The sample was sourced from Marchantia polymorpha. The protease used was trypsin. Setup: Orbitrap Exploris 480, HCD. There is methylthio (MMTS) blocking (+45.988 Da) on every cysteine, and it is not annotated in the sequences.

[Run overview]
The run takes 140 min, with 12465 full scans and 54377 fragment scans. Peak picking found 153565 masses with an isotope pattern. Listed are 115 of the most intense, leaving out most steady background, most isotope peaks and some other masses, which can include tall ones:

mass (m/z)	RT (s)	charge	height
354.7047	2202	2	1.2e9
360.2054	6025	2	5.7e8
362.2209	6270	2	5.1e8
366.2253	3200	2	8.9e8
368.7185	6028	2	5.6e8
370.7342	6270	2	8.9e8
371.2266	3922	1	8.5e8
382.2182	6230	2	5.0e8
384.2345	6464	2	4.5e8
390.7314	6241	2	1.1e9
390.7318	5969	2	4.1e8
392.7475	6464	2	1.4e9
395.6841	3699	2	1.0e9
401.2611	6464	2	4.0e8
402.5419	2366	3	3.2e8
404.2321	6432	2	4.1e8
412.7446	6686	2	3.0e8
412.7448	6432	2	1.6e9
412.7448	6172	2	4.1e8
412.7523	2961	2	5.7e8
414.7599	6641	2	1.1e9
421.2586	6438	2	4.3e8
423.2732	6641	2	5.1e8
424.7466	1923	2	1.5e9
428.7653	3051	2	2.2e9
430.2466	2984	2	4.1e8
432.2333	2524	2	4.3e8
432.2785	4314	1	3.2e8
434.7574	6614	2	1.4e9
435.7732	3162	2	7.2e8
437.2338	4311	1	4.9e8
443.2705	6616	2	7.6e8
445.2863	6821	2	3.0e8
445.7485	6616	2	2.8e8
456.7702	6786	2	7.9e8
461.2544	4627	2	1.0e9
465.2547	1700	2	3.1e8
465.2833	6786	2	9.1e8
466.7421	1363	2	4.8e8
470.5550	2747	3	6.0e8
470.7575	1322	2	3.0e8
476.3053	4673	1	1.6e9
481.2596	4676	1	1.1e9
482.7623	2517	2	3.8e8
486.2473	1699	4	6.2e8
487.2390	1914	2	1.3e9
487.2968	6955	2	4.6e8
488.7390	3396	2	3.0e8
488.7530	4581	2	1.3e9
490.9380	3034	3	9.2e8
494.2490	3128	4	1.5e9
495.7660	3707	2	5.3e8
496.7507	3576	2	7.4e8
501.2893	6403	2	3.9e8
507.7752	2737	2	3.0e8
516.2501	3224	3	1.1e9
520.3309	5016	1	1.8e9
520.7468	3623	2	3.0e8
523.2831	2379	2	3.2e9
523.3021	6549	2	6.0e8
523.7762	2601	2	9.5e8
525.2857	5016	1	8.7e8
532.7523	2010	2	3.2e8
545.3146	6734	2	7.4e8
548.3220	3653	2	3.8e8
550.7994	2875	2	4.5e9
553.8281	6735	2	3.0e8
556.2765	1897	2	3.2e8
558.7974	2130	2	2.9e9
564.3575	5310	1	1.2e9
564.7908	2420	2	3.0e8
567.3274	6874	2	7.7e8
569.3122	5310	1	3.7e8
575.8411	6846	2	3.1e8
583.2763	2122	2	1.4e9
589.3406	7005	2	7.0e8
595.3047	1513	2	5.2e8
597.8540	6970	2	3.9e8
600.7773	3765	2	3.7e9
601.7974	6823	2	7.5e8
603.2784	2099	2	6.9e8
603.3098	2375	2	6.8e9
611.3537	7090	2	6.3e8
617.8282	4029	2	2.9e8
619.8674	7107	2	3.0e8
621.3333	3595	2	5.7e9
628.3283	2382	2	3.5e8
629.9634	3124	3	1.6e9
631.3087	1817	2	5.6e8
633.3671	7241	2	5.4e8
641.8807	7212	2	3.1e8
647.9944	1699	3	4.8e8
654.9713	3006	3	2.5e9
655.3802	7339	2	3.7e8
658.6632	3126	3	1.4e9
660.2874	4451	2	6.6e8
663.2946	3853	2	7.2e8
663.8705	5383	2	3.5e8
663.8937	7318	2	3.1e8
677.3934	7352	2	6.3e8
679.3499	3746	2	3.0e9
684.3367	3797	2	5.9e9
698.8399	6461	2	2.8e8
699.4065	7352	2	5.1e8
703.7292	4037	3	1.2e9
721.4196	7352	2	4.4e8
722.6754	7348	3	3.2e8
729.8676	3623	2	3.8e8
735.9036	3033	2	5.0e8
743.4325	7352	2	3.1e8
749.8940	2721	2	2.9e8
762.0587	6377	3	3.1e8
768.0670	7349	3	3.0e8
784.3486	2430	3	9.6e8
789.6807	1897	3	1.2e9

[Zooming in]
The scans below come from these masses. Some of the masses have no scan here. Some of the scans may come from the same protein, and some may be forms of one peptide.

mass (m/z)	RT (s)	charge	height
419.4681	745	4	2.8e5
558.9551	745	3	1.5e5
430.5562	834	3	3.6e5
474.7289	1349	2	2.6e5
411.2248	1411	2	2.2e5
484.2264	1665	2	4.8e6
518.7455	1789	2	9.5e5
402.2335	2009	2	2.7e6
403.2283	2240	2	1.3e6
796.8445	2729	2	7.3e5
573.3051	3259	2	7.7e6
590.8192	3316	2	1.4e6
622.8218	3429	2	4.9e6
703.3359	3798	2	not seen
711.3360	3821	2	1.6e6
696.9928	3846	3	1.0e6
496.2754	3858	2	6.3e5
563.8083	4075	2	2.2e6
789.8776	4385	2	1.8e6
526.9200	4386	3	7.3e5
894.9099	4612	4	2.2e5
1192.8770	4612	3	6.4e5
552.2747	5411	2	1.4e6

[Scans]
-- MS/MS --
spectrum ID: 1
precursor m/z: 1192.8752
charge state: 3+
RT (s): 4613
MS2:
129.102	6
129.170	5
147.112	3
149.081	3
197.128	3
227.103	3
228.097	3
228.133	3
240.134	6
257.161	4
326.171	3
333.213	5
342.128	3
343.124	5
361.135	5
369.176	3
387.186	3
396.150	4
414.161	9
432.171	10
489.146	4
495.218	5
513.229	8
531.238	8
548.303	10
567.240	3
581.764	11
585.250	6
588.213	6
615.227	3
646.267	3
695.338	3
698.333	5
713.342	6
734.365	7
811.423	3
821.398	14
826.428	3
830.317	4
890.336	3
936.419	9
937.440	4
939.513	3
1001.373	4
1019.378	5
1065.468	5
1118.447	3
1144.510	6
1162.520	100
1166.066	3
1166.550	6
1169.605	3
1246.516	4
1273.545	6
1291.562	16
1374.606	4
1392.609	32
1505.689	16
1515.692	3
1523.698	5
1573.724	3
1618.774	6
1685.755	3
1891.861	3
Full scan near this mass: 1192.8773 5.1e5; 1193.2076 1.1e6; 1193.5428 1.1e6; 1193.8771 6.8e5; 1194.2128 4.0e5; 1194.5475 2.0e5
Best match: GSTDAVDEDEVQKPDVGSEILTEPEDSGESQSVK
Confidence: almost certain, 99%
Protein: Uncharacterized protein (Mp_1g01130, A0AAF6AK76)
Assignments: 129.102 y(1)-H2O, 147.112 y(1), 227.103 internal EP, 228.097 b(3)-H2O, 228.133 internal VQ, 257.161 internal QK, 333.213 y(3), 342.128 internal PED, 343.124 b(4)-H2O, 361.135 b(4), 369.176 internal PDVG, 387.186 internal TDAV, 414.161 b(5)-H2O, 432.171 b(5), 489.146 internal DEDE, 513.229 b(6)-H2O, 531.238 b(6), 548.303 y(5), 581.764 y(11)²⁺, 585.250 internal PDVGSE, 615.227 internal PEDSGE, 646.267 b(7), 734.365 y(7), 821.398 y(8), 890.336 b(9), 936.419 y(9), 937.440 y(18)-H2O²⁺, 1001.373 b(10)-H2O, 1019.378 b(10), 1065.468 y(10), 1118.447 b(11), 1144.510 y(11)-H2O, 1162.520 y(11), 1166.066 y(22)²⁺, 1273.545 y(12)-H2O, 1291.562 y(12), 1374.606 b(13), 1392.609 y(13), 1505.689 y(14), 1523.698 y(28)²⁺, 1618.774 y(15), 1685.755 b(16), 1891.861 y(18)

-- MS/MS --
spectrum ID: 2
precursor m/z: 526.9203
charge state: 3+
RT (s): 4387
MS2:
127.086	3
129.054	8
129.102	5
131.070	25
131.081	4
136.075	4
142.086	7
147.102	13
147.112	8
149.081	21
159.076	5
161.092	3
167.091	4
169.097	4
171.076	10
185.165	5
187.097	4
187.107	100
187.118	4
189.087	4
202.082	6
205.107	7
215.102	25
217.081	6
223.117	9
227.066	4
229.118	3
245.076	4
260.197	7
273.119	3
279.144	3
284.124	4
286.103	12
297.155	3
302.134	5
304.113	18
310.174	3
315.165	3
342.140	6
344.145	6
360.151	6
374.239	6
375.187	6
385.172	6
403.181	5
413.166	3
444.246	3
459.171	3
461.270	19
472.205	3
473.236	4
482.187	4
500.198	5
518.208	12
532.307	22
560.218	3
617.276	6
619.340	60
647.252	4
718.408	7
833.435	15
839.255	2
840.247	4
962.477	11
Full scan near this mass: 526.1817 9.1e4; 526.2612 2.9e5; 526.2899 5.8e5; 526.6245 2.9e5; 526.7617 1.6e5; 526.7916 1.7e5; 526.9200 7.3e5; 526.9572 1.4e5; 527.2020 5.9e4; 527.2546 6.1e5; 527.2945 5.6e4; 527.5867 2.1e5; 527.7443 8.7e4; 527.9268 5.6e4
Best match: DVSTDVEDVSASNIK
Confidence: almost certain, 99%
Protein: Uncharacterized protein (Mp_1g01130, A0AAF6AK76)
Assignments: 129.102 y(1)-H2O, 131.081 internal SA-CO, 147.112 y(1), 159.076 internal SA, 161.092 internal ST-CO, 171.076 internal ST-H2O, 187.107 a(2), 189.087 internal ST, 202.082 internal SN, 215.102 b(2), 217.081 internal TD, 227.066 internal ED-H2O, 229.118 internal VE, 245.076 internal ED, 260.197 y(2), 273.119 internal ASN, 284.124 b(3)-H2O, 286.103 internal STD-H2O, 297.155 internal SNI-H2O, 302.134 b(3), 304.113 internal STD, 310.174 y(6)²⁺, 315.165 internal SNI, 344.145 internal DVE, 360.151 internal SASN, 374.239 y(3), 375.187 a(4), 385.172 b(4)-H2O, 403.181 b(4), 444.246 y(4)-NH3, 459.171 internal DVED, 461.270 y(4), 500.198 b(5)-H2O, 518.208 b(5), 532.307 y(5), 617.276 b(6), 619.340 y(6), 718.408 y(7), 833.435 y(8), 962.477 y(9)

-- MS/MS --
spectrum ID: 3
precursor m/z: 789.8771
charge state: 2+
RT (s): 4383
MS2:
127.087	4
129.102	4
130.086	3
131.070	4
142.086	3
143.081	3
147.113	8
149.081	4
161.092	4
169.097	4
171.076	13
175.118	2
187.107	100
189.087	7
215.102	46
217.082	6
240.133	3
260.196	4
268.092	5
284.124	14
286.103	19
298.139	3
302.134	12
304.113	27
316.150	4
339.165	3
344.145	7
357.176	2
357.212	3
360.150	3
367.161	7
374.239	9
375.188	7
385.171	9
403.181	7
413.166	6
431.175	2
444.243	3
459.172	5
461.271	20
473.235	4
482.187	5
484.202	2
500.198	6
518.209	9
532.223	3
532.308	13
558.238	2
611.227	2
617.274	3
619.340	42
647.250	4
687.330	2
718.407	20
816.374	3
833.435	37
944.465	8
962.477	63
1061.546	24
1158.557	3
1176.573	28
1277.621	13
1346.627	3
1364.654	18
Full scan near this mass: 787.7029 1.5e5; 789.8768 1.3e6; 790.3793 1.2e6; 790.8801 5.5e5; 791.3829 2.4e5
The same neutral mass as scan 2, in a different charge state and at about the same time. The peaks in common include that scan's y(2), y(3), y(4), y(5), y(6), y(7), y(8) and y(9).
Best match: DVSTDVEDVSASNIK
Confidence: almost certain, 99%
Protein: Uncharacterized protein (Mp_1g01130, A0AAF6AK76)
Assignments: 129.102 y(1)-H2O, 130.086 y(1)-NH3, 147.113 y(1), 161.092 internal ST-CO, 171.076 internal ST-H2O, 187.107 a(2), 189.087 internal ST, 215.102 b(2), 217.082 internal TD, 260.196 y(2), 284.124 b(3)-H2O, 286.103 internal STD-H2O, 298.139 internal TDV-H2O, 302.134 b(3), 304.113 internal STD, 316.150 internal TDV, 344.145 internal DVE, 357.212 y(3)-NH3, 360.150 internal SASN, 374.239 y(3), 375.188 a(4), 385.171 b(4)-H2O, 403.181 b(4), 431.175 internal EDVS, 444.243 y(4)-NH3, 459.172 internal DVED, 461.271 y(4), 500.198 b(5)-H2O, 518.209 b(5), 532.308 y(5), 617.274 b(6), 619.340 y(6), 718.407 y(7), 833.435 y(8), 944.465 y(9)-H2O, 962.477 y(9), 1061.546 y(10), 1158.557 y(11)-H2O, 1176.573 y(11), 1277.621 y(12), 1364.654 y(13)

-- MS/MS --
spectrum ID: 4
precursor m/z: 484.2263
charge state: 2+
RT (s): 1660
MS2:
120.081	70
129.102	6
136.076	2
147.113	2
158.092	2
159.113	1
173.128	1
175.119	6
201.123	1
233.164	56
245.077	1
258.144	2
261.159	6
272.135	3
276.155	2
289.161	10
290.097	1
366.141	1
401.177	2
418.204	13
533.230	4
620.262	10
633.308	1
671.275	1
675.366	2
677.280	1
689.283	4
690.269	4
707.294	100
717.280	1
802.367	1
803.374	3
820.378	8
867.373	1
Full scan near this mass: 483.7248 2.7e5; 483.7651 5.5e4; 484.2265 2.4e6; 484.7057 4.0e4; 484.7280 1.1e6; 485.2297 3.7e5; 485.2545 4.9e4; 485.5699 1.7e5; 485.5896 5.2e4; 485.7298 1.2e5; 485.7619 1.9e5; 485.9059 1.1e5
Best match: FISSDENR
Confidence: almost certain, 99%
Protein: Uncharacterized protein (Mp_1g01130, A0AAF6AK76)
Assignments: 120.081 imm(F), 158.092 y(1)-NH3, 173.128 internal IS-CO, 175.119 y(1), 201.123 internal IS, 233.164 a(2), 245.077 internal DE, 261.159 b(2), 272.135 y(2)-NH3, 289.161 y(2), 290.097 internal SSD, 401.177 y(3)-NH3, 418.204 y(3), 533.230 y(4), 620.262 y(5), 689.283 y(6)-H2O, 690.269 y(6)-NH3, 707.294 y(6), 802.367 y(7)-H2O, 820.378 y(7)

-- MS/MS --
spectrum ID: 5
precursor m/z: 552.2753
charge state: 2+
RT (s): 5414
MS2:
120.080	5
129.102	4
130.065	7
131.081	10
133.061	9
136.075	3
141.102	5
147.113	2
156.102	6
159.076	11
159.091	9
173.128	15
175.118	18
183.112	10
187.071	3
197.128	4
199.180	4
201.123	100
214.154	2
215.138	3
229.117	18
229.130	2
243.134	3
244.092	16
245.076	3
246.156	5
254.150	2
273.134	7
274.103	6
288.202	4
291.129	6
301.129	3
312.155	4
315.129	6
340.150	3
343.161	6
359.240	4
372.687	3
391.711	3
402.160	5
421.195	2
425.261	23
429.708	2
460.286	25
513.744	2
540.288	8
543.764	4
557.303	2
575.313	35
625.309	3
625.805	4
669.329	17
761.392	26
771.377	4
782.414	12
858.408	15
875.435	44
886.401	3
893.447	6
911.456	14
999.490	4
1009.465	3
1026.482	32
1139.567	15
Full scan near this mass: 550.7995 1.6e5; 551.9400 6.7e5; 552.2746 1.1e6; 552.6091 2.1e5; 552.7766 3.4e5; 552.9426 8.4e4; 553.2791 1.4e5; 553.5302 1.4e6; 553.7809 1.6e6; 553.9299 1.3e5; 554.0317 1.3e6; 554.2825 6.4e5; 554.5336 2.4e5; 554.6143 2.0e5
Best match: DINWDTLAR
Confidence: almost certain, 99%
Protein: non-specific serine/threonine protein kinase (Mp_5g17640, A0AAF6BJE9)
Assignments: 159.091 imm(W), 175.118 y(1), 197.128 internal TL-H2O, 201.123 a(2), 215.138 internal TL, 229.117 b(2), 229.130 y(2)-NH3, 246.156 y(2), 273.134 internal NW-CO, 301.129 internal NW, 343.161 b(3), 359.240 y(3), 372.687 y(6)-NH3²⁺, 429.708 y(7)-NH3²⁺, 460.286 y(4), 543.764 prec-NH3²⁺, 557.303 y(5)-H2O, 575.313 y(5), 761.392 y(6), 875.435 y(7)
Probable second peptide in the scan: ISADQLDELEDHLR (3+), giving 288.202 y(2), 425.261 y(3), 540.288 y(4), 669.329 y(5), 782.414 y(6), 911.456 y(7), 1026.482 y(8), 1139.567 y(9)

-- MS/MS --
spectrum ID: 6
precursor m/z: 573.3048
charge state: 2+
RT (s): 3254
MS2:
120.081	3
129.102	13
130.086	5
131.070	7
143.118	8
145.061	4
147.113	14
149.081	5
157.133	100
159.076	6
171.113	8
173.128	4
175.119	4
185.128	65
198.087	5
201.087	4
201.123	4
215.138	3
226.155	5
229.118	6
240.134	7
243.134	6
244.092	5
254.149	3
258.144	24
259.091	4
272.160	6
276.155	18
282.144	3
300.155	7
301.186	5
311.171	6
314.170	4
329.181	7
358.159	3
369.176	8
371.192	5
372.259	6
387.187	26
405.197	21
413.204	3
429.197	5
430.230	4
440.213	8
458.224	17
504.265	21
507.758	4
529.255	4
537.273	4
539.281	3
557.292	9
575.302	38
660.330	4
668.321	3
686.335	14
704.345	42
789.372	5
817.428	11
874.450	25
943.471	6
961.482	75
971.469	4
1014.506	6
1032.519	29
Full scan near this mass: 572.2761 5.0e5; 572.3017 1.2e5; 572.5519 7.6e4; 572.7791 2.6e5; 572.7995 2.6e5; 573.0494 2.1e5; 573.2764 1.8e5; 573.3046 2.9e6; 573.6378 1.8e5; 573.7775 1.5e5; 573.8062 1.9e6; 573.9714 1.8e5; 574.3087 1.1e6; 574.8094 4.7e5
Best match: LASGLEAVEEK
Confidence: almost certain, 99%
Protein: Uncharacterized protein (Mp_1g01130, A0AAF6AK76)
Assignments: 129.102 y(1)-H2O, 130.086 y(1)-NH3, 143.118 internal GL-CO, 145.061 internal SG, 147.113 y(1), 157.133 a(2), 159.076 internal AS, 171.113 internal GL, 185.128 b(2), 201.087 internal EA, 201.123 internal VE-CO, 215.138 internal LE-CO, 229.118 internal VE, 243.134 internal LE, 254.149 b(3)-H2O, 258.144 y(2)-H2O, 259.091 internal EE, 272.160 b(3), 276.155 y(2), 282.144 internal GLE-H2O, 300.155 internal GLE, 301.186 a(4), 311.171 b(4)-H2O, 314.170 internal LEA, 329.181 b(4), 358.159 internal VEE, 371.192 internal GLEA, 387.187 y(3)-H2O, 405.197 y(3), 429.197 internal EAVE, 504.265 y(4), 507.758 y(10)-H2O²⁺, 557.292 y(5)-H2O, 575.302 y(5), 686.335 y(6)-H2O, 704.345 y(6), 817.428 y(7), 874.450 y(8), 943.471 y(9)-H2O, 961.482 y(9), 1014.506 y(10)-H2O, 1032.519 y(10)

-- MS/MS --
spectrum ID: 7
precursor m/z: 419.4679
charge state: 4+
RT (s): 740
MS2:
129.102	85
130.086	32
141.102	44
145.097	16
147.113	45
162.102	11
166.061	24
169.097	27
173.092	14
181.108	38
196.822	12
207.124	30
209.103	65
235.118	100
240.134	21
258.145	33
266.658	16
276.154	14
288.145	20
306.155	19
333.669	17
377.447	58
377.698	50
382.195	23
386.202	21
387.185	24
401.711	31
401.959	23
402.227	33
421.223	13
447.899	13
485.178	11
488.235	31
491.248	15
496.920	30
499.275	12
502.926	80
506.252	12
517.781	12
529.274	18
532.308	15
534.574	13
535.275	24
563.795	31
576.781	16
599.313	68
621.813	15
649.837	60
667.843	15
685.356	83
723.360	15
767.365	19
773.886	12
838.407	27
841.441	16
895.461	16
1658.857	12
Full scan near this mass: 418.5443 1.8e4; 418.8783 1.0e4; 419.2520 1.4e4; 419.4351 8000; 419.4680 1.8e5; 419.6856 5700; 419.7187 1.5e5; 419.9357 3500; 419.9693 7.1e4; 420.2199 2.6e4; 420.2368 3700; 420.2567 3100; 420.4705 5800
Best match: APHATAERPPDKQEK
Confidence: almost certain, 99%
Protein: non-specific serine/threonine protein kinase (Mp_5g17640, A0AAF6BJE9)
Assignments: 129.102 y(1)-H2O, 130.086 y(1)-NH3, 141.102 a(2), 145.097 internal AT-CO, 147.113 y(1), 169.097 b(2), 173.092 internal AT, 181.108 internal HA-CO, 207.124 internal PH-CO, 209.103 internal HA, 235.118 internal PH, 258.145 y(2)-H2O, 266.658 y(4)²⁺, 276.154 y(2), 288.145 b(3)-H2O, 306.155 b(3), 377.447 y(13)⁴⁺, 377.698 y(13)⁴⁺ isotope, 386.202 y(3)-H2O, 387.185 y(3)-NH3, 401.711 y(14)⁴⁺, 401.959 y(14)⁴⁺ isotope, 421.223 y(7)²⁺, 499.275 y(8)²⁺, 502.926 y(13)³⁺, 506.252 b(10)-NH3²⁺, 532.308 y(4), 535.275 y(14)³⁺, 563.795 y(9)²⁺, 599.313 y(10)²⁺, 649.837 y(11)²⁺, 685.356 y(12)²⁺, 841.441 y(7)

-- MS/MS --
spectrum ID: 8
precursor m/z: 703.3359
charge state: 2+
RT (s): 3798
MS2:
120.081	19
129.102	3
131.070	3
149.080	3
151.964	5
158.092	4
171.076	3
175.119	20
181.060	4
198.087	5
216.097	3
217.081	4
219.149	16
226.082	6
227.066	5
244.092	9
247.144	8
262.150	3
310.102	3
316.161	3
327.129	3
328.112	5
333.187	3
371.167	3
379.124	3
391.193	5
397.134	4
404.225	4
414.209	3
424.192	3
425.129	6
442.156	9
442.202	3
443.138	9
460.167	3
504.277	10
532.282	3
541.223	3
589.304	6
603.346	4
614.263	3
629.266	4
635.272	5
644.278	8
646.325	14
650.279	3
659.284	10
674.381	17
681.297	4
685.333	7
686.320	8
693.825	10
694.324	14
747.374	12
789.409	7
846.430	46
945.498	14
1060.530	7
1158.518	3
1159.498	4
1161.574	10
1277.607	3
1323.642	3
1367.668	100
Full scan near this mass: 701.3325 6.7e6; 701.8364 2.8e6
Best match: QDTDVGDAVLSER picked at isotope +1
Confidence: almost certain, 99%
Protein: Uncharacterized protein (Mp_1g01130, A0AAF6AK76)
Assignments: 158.092 y(1)-NH3, 175.119 y(1), 216.097 a(2), 217.081 internal DT, 226.082 b(2)-H2O, 227.066 b(2)-NH3, 244.092 b(2), 327.129 b(3)-H2O, 328.112 b(3)-NH3, 391.193 y(3), 442.156 b(4)-H2O, 443.138 b(4)-NH3, 460.167 b(4), 504.277 y(4), 541.223 b(5)-H2O, 603.346 y(5), 674.381 y(6), 693.825 prec-H2O²⁺, 694.324 prec-NH3²⁺, 789.409 y(7), 846.430 y(8), 945.498 y(9), 1060.530 y(10), 1161.574 y(11)

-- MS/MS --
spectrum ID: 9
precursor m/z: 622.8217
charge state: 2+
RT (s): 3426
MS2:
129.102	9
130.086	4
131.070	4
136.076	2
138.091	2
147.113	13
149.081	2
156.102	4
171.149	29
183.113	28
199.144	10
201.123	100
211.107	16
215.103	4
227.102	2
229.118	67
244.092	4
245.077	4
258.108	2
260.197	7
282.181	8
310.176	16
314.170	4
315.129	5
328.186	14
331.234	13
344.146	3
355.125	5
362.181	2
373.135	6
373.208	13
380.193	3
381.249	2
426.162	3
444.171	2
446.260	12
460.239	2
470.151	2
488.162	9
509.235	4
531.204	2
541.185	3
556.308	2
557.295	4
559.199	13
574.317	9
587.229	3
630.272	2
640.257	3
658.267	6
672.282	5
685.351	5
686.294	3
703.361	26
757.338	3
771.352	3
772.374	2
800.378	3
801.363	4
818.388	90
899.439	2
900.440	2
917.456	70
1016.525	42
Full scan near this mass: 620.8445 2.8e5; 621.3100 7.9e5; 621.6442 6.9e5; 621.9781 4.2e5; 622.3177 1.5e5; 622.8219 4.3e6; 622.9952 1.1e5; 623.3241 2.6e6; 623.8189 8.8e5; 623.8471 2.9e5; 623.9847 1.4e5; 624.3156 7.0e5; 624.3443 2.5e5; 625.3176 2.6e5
Best match: EVVVDEQDALK
Confidence: almost certain, 99%
Protein: Uncharacterized protein (Mp_1g01130, A0AAF6AK76)
Assignments: 129.102 y(1)-H2O, 130.086 y(1)-NH3, 147.113 y(1), 171.149 internal VV-CO, 199.144 internal VV, 201.123 a(2), 211.107 b(2)-H2O, 215.103 internal VD, 229.118 b(2), 244.092 internal QD, 245.077 internal DE, 258.108 internal EQ, 260.197 y(2), 310.176 b(3)-H2O, 314.170 internal VVD, 315.129 internal QDA, 328.186 b(3), 331.234 y(3), 344.146 internal VDE, 355.125 internal DEQ-H2O, 373.135 internal DEQ, 444.171 internal EQDA, 446.260 y(4), 488.162 internal DEQD, 556.308 y(5)-H2O, 557.295 y(5)-NH3, 574.317 y(5), 685.351 y(6)-H2O, 703.361 y(6), 800.378 y(7)-H2O, 801.363 y(7)-NH3, 818.388 y(7), 899.439 y(8)-H2O, 900.440 y(8)-H2O isotope, 917.456 y(8), 1016.525 y(9)

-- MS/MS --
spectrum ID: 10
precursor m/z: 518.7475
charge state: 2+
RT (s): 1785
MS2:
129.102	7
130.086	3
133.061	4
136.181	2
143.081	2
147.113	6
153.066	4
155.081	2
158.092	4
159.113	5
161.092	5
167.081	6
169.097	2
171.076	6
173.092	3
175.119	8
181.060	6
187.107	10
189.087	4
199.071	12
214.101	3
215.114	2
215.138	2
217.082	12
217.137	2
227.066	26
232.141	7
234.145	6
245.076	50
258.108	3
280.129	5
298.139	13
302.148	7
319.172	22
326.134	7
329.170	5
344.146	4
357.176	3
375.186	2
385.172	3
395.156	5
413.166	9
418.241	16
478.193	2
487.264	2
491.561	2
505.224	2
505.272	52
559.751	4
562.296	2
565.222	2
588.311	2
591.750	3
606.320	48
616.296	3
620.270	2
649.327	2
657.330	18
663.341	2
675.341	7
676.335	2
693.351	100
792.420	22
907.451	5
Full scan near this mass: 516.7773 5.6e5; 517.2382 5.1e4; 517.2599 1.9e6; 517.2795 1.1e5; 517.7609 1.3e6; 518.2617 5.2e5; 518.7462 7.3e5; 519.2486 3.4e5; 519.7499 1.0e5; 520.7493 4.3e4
Best match: EDVSTSVSGR
Confidence: almost certain, 99%
Protein: Uncharacterized protein (Mp_1g01130, A0AAF6AK76)
Assignments: 158.092 y(1)-NH3, 159.113 internal VS-CO, 161.092 internal ST-CO, 169.097 internal VS-H2O, 171.076 internal ST-H2O, 175.119 y(1), 187.107 internal VS, 189.087 internal ST, 215.114 y(2)-NH3, 217.082 a(2), 227.066 b(2)-H2O, 232.141 y(2), 245.076 b(2), 302.148 y(3)-NH3, 319.172 y(3), 326.134 b(3)-H2O, 344.146 b(3), 375.186 internal VSTS, 413.166 b(4)-H2O, 418.241 y(4), 487.264 y(5)-H2O, 505.272 y(5), 588.311 y(6)-H2O, 606.320 y(6), 675.341 y(7)-H2O, 693.351 y(7), 792.420 y(8), 907.451 y(9)

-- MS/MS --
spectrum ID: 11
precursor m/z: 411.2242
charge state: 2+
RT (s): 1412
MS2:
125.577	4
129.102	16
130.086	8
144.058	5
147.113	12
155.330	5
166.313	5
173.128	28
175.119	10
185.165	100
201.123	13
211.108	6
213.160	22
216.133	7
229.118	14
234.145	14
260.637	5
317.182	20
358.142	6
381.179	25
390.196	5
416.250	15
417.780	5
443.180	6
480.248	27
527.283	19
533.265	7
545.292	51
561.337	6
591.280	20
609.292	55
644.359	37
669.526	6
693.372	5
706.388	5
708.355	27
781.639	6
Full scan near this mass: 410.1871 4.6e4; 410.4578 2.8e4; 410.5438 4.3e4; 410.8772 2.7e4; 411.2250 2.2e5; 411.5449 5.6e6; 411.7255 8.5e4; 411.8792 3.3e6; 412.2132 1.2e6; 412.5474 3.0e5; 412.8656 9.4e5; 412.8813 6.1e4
Best match: IVEVM(+15.99)SK
Confidence: almost certain, 99%
Protein: Uncharacterized protein (Mp_1g01130, A0AAF6AK76)
Assignments: 129.102 y(1)-H2O, 130.086 y(1)-NH3, 147.113 y(1), 185.165 a(2), 201.123 internal VE-CO, 211.108 internal VE-H2O, 213.160 b(2), 216.133 y(2)-H2O, 229.118 internal VE, 234.145 y(2), 317.182 y(3)-CH4SO, 381.179 y(3), 416.250 y(4)-CH4SO, 480.248 y(4), 545.292 y(5)-CH4SO, 591.280 y(5)-H2O, 609.292 y(5), 644.359 y(6)-CH4SO, 708.355 y(6)

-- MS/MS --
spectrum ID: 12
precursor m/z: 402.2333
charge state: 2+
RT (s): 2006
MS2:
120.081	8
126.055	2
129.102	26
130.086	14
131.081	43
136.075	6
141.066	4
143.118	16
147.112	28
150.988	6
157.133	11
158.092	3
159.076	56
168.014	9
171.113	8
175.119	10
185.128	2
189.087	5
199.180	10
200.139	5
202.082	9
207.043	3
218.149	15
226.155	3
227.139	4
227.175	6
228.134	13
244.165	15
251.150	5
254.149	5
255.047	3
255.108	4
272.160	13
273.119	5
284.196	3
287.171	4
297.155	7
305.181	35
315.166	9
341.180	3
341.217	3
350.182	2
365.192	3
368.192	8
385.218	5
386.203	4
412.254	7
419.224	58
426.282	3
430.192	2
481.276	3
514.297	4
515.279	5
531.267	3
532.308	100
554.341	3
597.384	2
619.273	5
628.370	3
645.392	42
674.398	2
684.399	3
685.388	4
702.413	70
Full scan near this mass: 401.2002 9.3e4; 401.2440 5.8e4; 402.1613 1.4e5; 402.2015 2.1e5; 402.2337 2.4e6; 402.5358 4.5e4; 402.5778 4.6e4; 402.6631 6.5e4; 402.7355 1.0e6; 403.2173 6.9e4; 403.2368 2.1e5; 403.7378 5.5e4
Best match: TGLLNSAK
Confidence: almost certain, 99%
Protein: Uncharacterized protein (Mp_1g01130, A0AAF6AK76)
Assignments: 129.102 y(1)-H2O, 130.086 y(1)-NH3, 131.081 a(2), 141.066 b(2)-H2O, 143.118 internal GL-CO, 147.112 y(1), 159.076 b(2), 171.113 internal GL, 199.180 internal LL-CO, 200.139 y(2)-H2O, 202.082 internal NS, 218.149 y(2), 227.175 internal LL, 228.134 internal LN, 244.165 a(3), 254.149 b(3)-H2O, 255.108 internal NSA-H2O, 272.160 b(3), 273.119 internal NSA, 284.196 internal GLL, 287.171 y(3)-H2O, 297.155 internal LNS-H2O, 305.181 y(3), 315.166 internal LNS, 341.217 internal LLN, 386.203 internal LNSA, 419.224 y(4), 481.276 b(5)-H2O, 514.297 y(5)-H2O, 515.279 y(5)-NH3, 532.308 y(5), 628.370 y(6)-NH3, 645.392 y(6), 684.399 y(7)-H2O, 685.388 y(7)-NH3, 702.413 y(7)

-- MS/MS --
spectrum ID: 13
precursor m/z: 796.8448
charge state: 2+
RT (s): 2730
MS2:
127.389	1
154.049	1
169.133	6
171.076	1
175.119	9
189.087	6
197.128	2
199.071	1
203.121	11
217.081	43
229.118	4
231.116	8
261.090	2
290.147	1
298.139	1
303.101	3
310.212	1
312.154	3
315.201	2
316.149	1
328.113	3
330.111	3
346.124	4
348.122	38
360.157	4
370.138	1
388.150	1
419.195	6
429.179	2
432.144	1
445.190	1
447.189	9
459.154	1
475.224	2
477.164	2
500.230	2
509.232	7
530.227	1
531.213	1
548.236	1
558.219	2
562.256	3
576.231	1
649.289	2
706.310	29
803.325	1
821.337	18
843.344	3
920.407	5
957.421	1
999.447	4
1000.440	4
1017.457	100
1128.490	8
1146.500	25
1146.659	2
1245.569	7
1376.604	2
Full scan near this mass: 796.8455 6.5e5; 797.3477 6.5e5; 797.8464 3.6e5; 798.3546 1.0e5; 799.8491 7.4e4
Best match: SEMVEPVDGSSANDR
Confidence: almost certain, 99%
Protein: Uncharacterized protein (Mp_1g01130, A0AAF6AK76)
Assignments: 169.133 internal PV-CO, 175.119 y(1), 189.087 a(2), 197.128 internal PV, 199.071 b(2)-H2O, 203.121 internal MV-CO, 217.081 b(2), 229.118 internal VE, 231.116 internal MV, 261.090 internal EM, 290.147 y(2), 312.154 internal PVD, 330.111 b(3)-H2O, 348.122 b(3), 360.157 internal EMV, 419.195 a(4), 429.179 b(4)-H2O, 447.189 b(4), 475.224 y(4), 500.230 y(10)-H2O²⁺, 509.232 y(10)²⁺, 548.236 a(5), 558.219 b(5)-H2O, 562.256 y(5), 576.231 b(5), 649.289 y(6), 706.310 y(7), 803.325 y(8)-H2O, 821.337 y(8), 920.407 y(9), 999.447 y(10)-H2O, 1000.440 y(10)-NH3, 1017.457 y(10), 1128.490 y(11)-H2O, 1146.500 y(11), 1245.569 y(12), 1376.604 y(13)

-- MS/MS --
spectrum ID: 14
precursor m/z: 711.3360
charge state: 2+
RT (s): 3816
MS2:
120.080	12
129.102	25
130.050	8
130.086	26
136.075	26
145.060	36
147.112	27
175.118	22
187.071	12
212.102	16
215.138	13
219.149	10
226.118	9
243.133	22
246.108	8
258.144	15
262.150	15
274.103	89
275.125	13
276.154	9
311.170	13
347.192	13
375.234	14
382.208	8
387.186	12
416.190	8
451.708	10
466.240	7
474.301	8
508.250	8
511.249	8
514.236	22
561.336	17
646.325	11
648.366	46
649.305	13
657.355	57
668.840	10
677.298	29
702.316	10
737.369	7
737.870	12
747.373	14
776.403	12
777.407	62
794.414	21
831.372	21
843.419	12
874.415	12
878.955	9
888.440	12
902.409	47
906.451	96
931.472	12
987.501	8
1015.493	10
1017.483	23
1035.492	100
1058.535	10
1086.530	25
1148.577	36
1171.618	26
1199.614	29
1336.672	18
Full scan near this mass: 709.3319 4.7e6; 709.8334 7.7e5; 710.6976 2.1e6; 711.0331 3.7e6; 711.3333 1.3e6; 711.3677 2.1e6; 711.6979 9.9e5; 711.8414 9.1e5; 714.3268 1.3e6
Best match: SGELEEESSVLSR
Confidence: highly likely, 90%
Protein: Uncharacterized protein (Mp_1g01130, A0AAF6AK76)
Assignments: 145.060 b(2), 175.118 y(1), 187.071 internal GE, 215.138 internal EL-CO, 243.133 internal EL, 246.108 a(3), 262.150 y(2), 274.103 b(3), 375.234 y(3), 387.186 b(4), 474.301 y(4), 561.336 y(5), 648.366 y(6), 777.407 y(7), 888.440 y(8)-H2O, 906.451 y(8), 1017.483 y(9)-H2O, 1035.492 y(9), 1148.577 y(10)
Probable second peptide in the scan: RDQNYPGAIAIHHPNVAEK (3+), giving 147.112 y(1), 276.154 y(2), 347.192 y(3), 514.236 b(4), 657.355 y(6), 677.298 b(5), 794.414 y(7), 831.372 b(7), 902.409 b(8), 931.472 y(8), 1015.493 b(9), 1086.530 b(10), 1199.614 b(11), 1336.672 b(12)

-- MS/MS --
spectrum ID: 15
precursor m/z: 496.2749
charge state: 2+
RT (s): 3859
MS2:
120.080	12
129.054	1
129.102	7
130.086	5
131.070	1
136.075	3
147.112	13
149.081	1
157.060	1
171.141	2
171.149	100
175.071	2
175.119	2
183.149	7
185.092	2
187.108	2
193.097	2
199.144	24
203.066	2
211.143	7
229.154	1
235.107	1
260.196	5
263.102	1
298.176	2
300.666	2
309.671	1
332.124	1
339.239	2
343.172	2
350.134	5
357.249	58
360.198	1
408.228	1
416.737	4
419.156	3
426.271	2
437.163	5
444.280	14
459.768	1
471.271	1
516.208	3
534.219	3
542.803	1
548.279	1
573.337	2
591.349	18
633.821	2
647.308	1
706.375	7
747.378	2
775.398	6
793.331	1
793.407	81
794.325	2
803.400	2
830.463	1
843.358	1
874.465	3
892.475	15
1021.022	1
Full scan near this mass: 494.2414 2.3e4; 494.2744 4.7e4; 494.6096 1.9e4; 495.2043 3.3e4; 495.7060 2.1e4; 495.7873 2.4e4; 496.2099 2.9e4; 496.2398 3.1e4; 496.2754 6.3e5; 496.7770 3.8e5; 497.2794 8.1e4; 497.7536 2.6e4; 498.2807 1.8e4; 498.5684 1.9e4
Best match: VVSDFSPLK
Confidence: almost certain, 99%
Protein: non-specific serine/threonine protein kinase (Mp_5g17640, A0AAF6BJE9)
Assignments: 120.080 imm(F), 129.102 y(1)-H2O, 130.086 y(1)-NH3, 147.112 y(1), 171.149 a(2), 175.071 internal SD-CO, 183.149 internal PL-CO, 185.092 internal SP, 187.108 internal VS, 199.144 b(2), 203.066 internal SD, 211.143 internal PL, 235.107 internal FS, 260.196 y(2), 263.102 internal DF, 298.176 internal SPL, 332.124 internal SDF-H2O, 339.239 y(3)-H2O, 350.134 internal SDF, 357.249 y(3), 426.271 y(4)-H2O, 437.163 internal SDFS, 444.280 y(4), 573.337 y(5)-H2O, 591.349 y(5), 706.375 y(6), 775.398 y(7)-H2O, 793.407 y(7), 874.465 y(8)-H2O, 892.475 y(8)

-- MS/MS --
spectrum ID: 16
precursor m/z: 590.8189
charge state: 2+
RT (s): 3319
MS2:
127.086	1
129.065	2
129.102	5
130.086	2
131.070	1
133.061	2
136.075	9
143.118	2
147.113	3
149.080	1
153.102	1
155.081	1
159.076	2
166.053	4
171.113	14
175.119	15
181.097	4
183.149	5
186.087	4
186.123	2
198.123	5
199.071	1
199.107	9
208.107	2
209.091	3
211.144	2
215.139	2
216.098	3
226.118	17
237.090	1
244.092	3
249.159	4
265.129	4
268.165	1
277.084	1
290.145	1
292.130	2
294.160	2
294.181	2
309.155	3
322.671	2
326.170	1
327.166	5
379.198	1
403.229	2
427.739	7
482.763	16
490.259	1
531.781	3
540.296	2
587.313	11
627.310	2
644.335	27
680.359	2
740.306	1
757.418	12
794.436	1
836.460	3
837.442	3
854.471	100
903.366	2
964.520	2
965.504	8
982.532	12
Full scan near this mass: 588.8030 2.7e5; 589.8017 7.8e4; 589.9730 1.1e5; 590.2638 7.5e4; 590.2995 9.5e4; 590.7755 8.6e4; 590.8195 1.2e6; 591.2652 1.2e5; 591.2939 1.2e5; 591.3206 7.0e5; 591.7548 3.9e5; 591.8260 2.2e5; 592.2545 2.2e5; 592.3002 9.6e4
Best match: TPQPLGPSLDR
Confidence: almost certain, 99%
Protein: non-specific serine/threonine protein kinase (Mp_5g17640, A0AAF6BJE9)
Assignments: 127.086 internal GP-CO, 155.081 internal GP, 171.113 a(2), 175.119 y(1), 181.097 b(2)-H2O, 183.149 internal PL-CO, 198.123 internal PQ-CO, 199.107 b(2), 211.144 internal PL, 226.118 internal PQ, 268.165 internal PLG, 290.145 y(2), 294.160 y(5)²⁺, 309.155 b(3)-H2O, 322.671 y(6)²⁺, 327.166 b(3), 403.229 y(3), 427.739 y(8)²⁺, 482.763 y(9)-H2O²⁺, 490.259 y(4), 531.781 y(10)-NH3²⁺, 540.296 y(10)²⁺, 587.313 y(5), 627.310 y(6)-NH3, 644.335 y(6), 757.418 y(7), 836.460 y(8)-H2O, 837.442 y(8)-NH3, 854.471 y(8), 964.520 y(9)-H2O, 965.504 y(9)-NH3, 982.532 y(9)

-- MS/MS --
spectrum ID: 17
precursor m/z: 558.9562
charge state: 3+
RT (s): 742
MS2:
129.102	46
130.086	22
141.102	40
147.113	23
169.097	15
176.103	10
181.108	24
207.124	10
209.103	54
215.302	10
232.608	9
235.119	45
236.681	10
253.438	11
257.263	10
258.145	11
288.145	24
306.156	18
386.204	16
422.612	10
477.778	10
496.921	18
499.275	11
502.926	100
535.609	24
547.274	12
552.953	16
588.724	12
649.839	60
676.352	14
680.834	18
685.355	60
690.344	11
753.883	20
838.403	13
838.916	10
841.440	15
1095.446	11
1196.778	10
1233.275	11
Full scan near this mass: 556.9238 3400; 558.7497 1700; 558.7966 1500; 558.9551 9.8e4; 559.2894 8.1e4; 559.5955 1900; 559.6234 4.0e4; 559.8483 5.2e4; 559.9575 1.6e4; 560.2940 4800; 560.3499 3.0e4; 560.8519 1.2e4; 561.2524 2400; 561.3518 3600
Same neutral mass as scan 7, in a different charge state and at about the same time. Shared peaks include scan 7's b(2), b(3), y(1), y(7), y(8)²⁺, y(11)²⁺, y(12)²⁺ and y(13)³⁺.
Best match: APHATAERPPDKQEK
Confidence: highly likely, 90%
Protein: non-specific serine/threonine protein kinase (Mp_5g17640, A0AAF6BJE9)
Assignments: 129.102 y(1)-H2O, 130.086 y(1)-NH3, 141.102 a(2), 147.113 y(1), 169.097 b(2), 181.108 internal HA-CO, 207.124 internal PH-CO, 209.103 internal HA, 235.119 internal PH, 258.145 y(2)-H2O, 288.145 b(3)-H2O, 306.156 b(3), 386.204 y(3)-H2O, 499.275 y(8)²⁺, 502.926 y(13)³⁺, 552.953 prec-H2O³⁺, 649.839 y(11)²⁺, 676.352 y(12)-H2O²⁺, 685.355 y(12)²⁺, 753.883 y(13)²⁺, 841.440 y(7)

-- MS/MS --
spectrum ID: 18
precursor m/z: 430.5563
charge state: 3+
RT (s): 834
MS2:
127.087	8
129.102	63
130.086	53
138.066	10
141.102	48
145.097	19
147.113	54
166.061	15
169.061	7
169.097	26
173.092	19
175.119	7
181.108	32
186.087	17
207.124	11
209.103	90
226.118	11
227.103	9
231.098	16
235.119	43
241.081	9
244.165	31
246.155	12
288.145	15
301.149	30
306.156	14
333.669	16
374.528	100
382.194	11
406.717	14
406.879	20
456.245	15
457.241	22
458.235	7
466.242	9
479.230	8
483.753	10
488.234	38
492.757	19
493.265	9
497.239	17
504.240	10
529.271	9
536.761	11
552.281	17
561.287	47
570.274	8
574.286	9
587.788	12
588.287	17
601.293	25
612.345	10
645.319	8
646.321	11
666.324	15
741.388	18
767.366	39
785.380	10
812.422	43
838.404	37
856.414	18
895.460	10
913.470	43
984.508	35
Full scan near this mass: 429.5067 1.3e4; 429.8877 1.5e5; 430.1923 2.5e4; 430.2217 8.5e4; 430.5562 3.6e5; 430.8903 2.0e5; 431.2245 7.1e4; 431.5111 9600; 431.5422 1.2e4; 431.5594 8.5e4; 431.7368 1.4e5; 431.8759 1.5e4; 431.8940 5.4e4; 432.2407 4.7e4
Against scan 7, the neutral mass is about 385.20 Da lighter. Shared peaks include scan 7's b(2), b(3) and y(1). Shifted by that mass, divided by the ion's charge: scan 7's y(7) to 456.245 (y(4) here), y(10)²⁺ to 406.717 (y(7)²⁺ here), y(11)²⁺ to 457.241 (y(8)²⁺ here), y(12)²⁺ to 492.757 (y(9)²⁺ here), y(13)³⁺ to 374.528 (y(10)³⁺ here).
Best match: APHATAERPPDK
Confidence: almost certain, 99%
Protein: non-specific serine/threonine protein kinase (Mp_5g17640, A0AAF6BJE9)
Assignments: 129.102 y(1)-H2O, 130.086 y(1)-NH3, 141.102 a(2), 147.113 y(1), 169.097 b(2), 288.145 b(3)-H2O, 306.156 b(3), 374.528 y(10)³⁺, 406.717 y(7)²⁺, 406.879 y(11)³⁺, 456.245 y(4), 457.241 y(8)²⁺, 458.235 internal TAER, 466.242 b(9)²⁺, 483.753 y(9)-H2O²⁺, 492.757 y(9)²⁺, 552.281 y(10)-H2O²⁺, 561.287 y(10)²⁺, 612.345 y(5), 741.388 y(6), 812.422 y(7), 895.460 y(8)-H2O, 913.470 y(8), 984.508 y(9)

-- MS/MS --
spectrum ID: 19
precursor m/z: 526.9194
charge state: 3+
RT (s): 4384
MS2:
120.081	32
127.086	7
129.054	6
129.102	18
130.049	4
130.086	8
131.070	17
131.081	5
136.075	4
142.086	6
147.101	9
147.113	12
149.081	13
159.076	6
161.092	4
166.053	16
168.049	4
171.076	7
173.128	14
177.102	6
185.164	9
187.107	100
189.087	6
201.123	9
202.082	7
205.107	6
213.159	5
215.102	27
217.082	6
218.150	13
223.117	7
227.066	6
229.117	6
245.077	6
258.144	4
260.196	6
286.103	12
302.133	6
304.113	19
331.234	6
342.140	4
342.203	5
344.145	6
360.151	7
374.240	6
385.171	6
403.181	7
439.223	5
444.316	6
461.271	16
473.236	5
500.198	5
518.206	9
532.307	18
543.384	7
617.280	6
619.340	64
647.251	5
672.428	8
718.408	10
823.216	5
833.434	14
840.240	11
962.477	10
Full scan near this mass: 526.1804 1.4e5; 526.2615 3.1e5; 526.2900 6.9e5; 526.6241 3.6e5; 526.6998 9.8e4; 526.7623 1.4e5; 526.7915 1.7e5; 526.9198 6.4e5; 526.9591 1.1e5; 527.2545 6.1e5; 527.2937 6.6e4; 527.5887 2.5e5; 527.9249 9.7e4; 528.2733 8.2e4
The same precursor as scan 2 and at about the same time. Recurring here: scan 2's y(2), y(3), y(4), y(5), y(6), y(7), y(8) and y(9).
Best match: DVSTDVEDVSASNIK
Confidence: almost certain, 99%
Protein: Uncharacterized protein (Mp_1g01130, A0AAF6AK76)
Assignments: 129.102 y(1)-H2O, 130.086 y(1)-NH3, 131.081 internal SA-CO, 147.113 y(1), 159.076 internal SA, 161.092 internal ST-CO, 171.076 internal ST-H2O, 187.107 a(2), 189.087 internal ST, 201.123 internal VE-CO, 202.082 internal SN, 215.102 b(2), 217.082 internal TD, 227.066 internal ED-H2O, 229.117 internal VE, 245.077 internal ED, 258.144 y(5)-NH3²⁺, 260.196 y(2), 286.103 internal STD-H2O, 302.133 b(3), 304.113 internal STD, 344.145 internal DVE, 360.151 internal SASN, 374.240 y(3), 385.171 b(4)-H2O, 403.181 b(4), 461.271 y(4), 500.198 b(5)-H2O, 518.206 b(5), 532.307 y(5), 617.280 b(6), 619.340 y(6), 718.408 y(7), 833.434 y(8), 962.477 y(9)
Probable second peptide in the scan: KKAEDEGFEVLIAK (3+), giving 218.150 y(2), 331.234 y(3), 444.316 y(4), 543.384 y(5), 672.428 y(6)

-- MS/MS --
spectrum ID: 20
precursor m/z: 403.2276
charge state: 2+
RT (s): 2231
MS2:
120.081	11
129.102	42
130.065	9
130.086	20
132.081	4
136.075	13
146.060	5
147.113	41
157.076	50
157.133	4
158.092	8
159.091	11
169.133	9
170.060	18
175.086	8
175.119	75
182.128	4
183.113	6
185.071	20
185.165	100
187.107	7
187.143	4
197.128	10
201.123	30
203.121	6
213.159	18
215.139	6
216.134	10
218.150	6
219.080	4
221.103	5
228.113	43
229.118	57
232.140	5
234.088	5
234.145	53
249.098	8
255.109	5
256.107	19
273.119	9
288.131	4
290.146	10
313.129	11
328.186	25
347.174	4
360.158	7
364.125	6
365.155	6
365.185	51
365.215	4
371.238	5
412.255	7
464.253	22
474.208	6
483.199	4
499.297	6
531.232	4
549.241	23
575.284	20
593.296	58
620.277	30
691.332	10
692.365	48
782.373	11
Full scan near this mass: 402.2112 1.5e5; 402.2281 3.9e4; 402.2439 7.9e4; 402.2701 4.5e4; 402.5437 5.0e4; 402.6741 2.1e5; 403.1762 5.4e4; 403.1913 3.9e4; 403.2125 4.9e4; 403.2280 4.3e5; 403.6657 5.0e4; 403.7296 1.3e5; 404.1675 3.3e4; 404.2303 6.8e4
Against scan 11, the neutral mass is about 15.99 Da lighter. Shared peaks include that scan's b(2), y(1) and y(2). Shifted by that mass: scan 11's y(3) to 365.185, y(4) to 464.253, y(5) to 593.296, y(6) to 692.365.
Best match: IVEVMSK
Confidence: almost certain, 99%
Protein: Uncharacterized protein (Mp_1g01130, A0AAF6AK76)
Assignments: 129.102 y(1)-H2O, 130.086 y(1)-NH3, 147.113 y(1), 185.165 a(2), 213.159 b(2), 216.134 y(2)-H2O, 234.145 y(2), 328.186 internal VEV, 347.174 y(3)-H2O, 360.158 internal EVM, 365.185 y(3), 464.253 y(4), 575.284 y(5)-H2O, 593.296 y(5), 692.365 y(6)

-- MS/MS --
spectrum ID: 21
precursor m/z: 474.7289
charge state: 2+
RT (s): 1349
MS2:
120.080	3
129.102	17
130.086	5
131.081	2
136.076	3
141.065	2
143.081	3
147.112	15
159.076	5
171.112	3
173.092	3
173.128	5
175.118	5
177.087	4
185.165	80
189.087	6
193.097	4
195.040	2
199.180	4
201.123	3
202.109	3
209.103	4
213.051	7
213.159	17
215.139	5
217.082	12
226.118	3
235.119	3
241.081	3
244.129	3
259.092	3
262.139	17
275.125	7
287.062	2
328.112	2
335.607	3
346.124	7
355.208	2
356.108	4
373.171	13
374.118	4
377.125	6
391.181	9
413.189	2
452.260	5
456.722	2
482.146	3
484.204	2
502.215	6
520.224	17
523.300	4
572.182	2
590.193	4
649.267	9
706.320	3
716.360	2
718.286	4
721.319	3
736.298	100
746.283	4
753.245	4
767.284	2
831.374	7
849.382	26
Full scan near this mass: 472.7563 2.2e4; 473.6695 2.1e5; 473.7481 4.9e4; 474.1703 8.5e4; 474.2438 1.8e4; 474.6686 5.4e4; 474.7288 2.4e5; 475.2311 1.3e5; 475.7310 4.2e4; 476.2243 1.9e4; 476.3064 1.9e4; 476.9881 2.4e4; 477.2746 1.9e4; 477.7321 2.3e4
Best match: VLSEEEDK
Confidence: almost certain, 99%
Protein: Uncharacterized protein (Mp_1g01130, A0AAF6AK76)
Assignments: 129.102 y(1)-H2O, 130.086 y(1)-NH3, 147.112 y(1), 173.128 internal LS-CO, 185.165 a(2), 189.087 internal SE-CO, 201.123 internal LS, 213.159 b(2), 217.082 internal SE, 241.081 internal EE-H2O, 244.129 y(2)-H2O, 259.092 internal EE, 262.139 y(2), 328.112 internal SEE-H2O, 346.124 internal SEE, 356.108 internal EED-H2O, 373.171 y(3)-H2O, 374.118 internal EED, 391.181 y(3), 502.215 y(4)-H2O, 520.224 y(4), 649.267 y(5), 718.286 y(6)-H2O, 736.298 y(6), 831.374 y(7)-H2O, 849.382 y(7)

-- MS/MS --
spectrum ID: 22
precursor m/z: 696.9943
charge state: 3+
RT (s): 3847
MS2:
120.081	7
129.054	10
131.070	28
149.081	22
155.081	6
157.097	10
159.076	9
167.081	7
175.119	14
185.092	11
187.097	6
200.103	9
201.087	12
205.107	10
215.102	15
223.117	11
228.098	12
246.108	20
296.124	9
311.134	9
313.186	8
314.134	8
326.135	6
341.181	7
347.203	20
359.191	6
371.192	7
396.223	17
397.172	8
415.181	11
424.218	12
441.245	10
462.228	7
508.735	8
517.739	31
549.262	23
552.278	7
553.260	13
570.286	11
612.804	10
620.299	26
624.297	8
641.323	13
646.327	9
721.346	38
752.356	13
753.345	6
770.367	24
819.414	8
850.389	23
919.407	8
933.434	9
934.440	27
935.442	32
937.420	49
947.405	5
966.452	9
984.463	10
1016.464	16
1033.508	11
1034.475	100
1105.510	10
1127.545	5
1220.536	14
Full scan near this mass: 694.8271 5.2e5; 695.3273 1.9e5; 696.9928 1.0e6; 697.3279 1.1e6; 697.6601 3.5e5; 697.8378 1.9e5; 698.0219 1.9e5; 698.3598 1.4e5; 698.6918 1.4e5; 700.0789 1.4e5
Best match: QAAGIEAEVDAPSETASDATR
Confidence: almost certain, 99%
Protein: Uncharacterized protein (Mp_1g01130, A0AAF6AK76)
Assignments: 157.097 internal PS-CO, 159.076 internal AS, 167.081 internal PS-H2O, 175.119 y(1), 185.092 internal PS, 200.103 b(2), 201.087 internal EA, 215.102 internal VD, 296.124 internal PSE-H2O, 311.134 b(4)-NH3, 313.186 internal AAGI, 314.134 internal PSE, 347.203 y(3), 371.192 internal AGIE, 415.181 internal AEVD, 424.218 b(5)-NH3, 441.245 b(5), 462.228 y(4), 508.735 y(10)-H2O²⁺, 517.739 y(10)²⁺, 549.262 y(5), 552.278 b(6)-H2O, 553.260 y(11)²⁺, 570.286 b(6), 620.299 y(6), 624.297 b(7)-NH3, 641.323 b(7), 721.346 y(7), 752.356 b(8)-H2O, 753.345 b(8)-NH3, 770.367 b(8), 850.389 y(8), 919.407 y(9)-H2O, 937.420 y(9), 966.452 b(10)-H2O, 984.463 b(10), 1016.464 y(10)-H2O, 1034.475 y(10), 1105.510 y(11), 1220.536 y(12)

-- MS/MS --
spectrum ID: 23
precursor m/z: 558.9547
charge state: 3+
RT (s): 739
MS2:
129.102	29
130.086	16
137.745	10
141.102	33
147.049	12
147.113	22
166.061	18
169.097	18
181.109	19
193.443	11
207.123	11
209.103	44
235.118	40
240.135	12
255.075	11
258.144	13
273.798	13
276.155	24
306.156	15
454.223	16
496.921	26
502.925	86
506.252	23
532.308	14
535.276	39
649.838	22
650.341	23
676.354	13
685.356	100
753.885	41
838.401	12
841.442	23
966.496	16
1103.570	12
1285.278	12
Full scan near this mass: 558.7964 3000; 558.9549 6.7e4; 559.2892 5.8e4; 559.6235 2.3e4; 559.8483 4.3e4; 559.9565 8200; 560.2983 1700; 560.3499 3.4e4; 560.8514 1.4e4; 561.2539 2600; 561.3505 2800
Same neutral mass as scan 7, in a different charge state and at about the same time. Shared peaks include that scan's y(1), y(2), y(4), y(7), y(11)²⁺, y(12)²⁺, y(13)³⁺ and y(14)³⁺.
Best match: APHATAERPPDKQEK
Confidence: almost certain, 99%
Protein: non-specific serine/threonine protein kinase (Mp_5g17640, A0AAF6BJE9)
Assignments: 129.102 y(1)-H2O, 130.086 y(1)-NH3, 141.102 a(2), 147.113 y(1), 169.097 b(2), 181.109 internal HA-CO, 207.123 internal PH-CO, 209.103 internal HA, 235.118 internal PH, 258.144 y(2)-H2O, 276.155 y(2), 306.156 b(3), 502.925 y(13)³⁺, 506.252 b(10)-NH3²⁺, 532.308 y(4), 535.276 y(14)³⁺, 649.838 y(11)²⁺, 650.341 y(11)²⁺ isotope, 676.354 y(12)-H2O²⁺, 685.356 y(12)²⁺, 753.885 y(13)²⁺, 841.442 y(7)

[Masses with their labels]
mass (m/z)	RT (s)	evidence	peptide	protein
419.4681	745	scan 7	APHATAERPPDKQEK	non-specific serine/threonine protein kinase (A0AAF6BJE9)
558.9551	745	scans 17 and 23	APHATAERPPDKQEK	non-specific serine/threonine protein kinase (A0AAF6BJE9)
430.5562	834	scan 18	APHATAERPPDK	non-specific serine/threonine protein kinase (A0AAF6BJE9)
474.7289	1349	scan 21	VLSEEEDK	Uncharacterized protein (A0AAF6AK76)
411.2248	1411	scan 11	IVEVM(+15.99)SK	Uncharacterized protein (A0AAF6AK76)
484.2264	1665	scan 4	FISSDENR	Uncharacterized protein (A0AAF6AK76)
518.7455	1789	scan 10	EDVSTSVSGR	Uncharacterized protein (A0AAF6AK76)
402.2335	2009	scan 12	TGLLNSAK	Uncharacterized protein (A0AAF6AK76)
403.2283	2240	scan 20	IVEVMSK	Uncharacterized protein (A0AAF6AK76)
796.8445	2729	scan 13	SEMVEPVDGSSANDR	Uncharacterized protein (A0AAF6AK76)
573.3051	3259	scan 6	LASGLEAVEEK	Uncharacterized protein (A0AAF6AK76)
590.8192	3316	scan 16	TPQPLGPSLDR	non-specific serine/threonine protein kinase (A0AAF6BJE9)
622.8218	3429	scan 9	EVVVDEQDALK	Uncharacterized protein (A0AAF6AK76)
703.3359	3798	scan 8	QDTDVGDAVLSER picked at isotope +1	Uncharacterized protein (A0AAF6AK76)
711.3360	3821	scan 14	SGELEEESSVLSR	Uncharacterized protein (A0AAF6AK76)
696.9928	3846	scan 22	QAAGIEAEVDAPSETASDATR	Uncharacterized protein (A0AAF6AK76)
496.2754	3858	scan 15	VVSDFSPLK	non-specific serine/threonine protein kinase (A0AAF6BJE9)
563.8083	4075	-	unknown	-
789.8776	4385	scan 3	DVSTDVEDVSASNIK	Uncharacterized protein (A0AAF6AK76)
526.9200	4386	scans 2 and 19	DVSTDVEDVSASNIK	Uncharacterized protein (A0AAF6AK76)
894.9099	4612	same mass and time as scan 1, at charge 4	GSTDAVDEDEVQKPDVGSEILTEPEDSGESQSVK	Uncharacterized protein (A0AAF6AK76)
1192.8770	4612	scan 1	GSTDAVDEDEVQKPDVGSEILTEPEDSGESQSVK	Uncharacterized protein (A0AAF6AK76)
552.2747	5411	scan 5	DINWDTLAR	non-specific serine/threonine protein kinase (A0AAF6BJE9)

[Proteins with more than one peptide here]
- Scans 1, 2, 3, 4, 6, 8, 9, 10, 11, 12, 13, 14, 19, 20, 21 and 22: 13 peptides of Uncharacterized protein (Mp_1g01130, A0AAF6AK76). These scans cover residues 18-47, 209-242, 365-372, 554-560, 791-838, 866-876 and 925-960 of its 1532 residues.
- Scans 5, 7, 15, 16, 17, 18 and 23: 5 peptides of non-specific serine/threonine protein kinase (Mp_5g17640, A0AAF6BJE9). These scans cover residues 15-29, 246-256, 279-287 and 1025-1033 of its 1146 residues.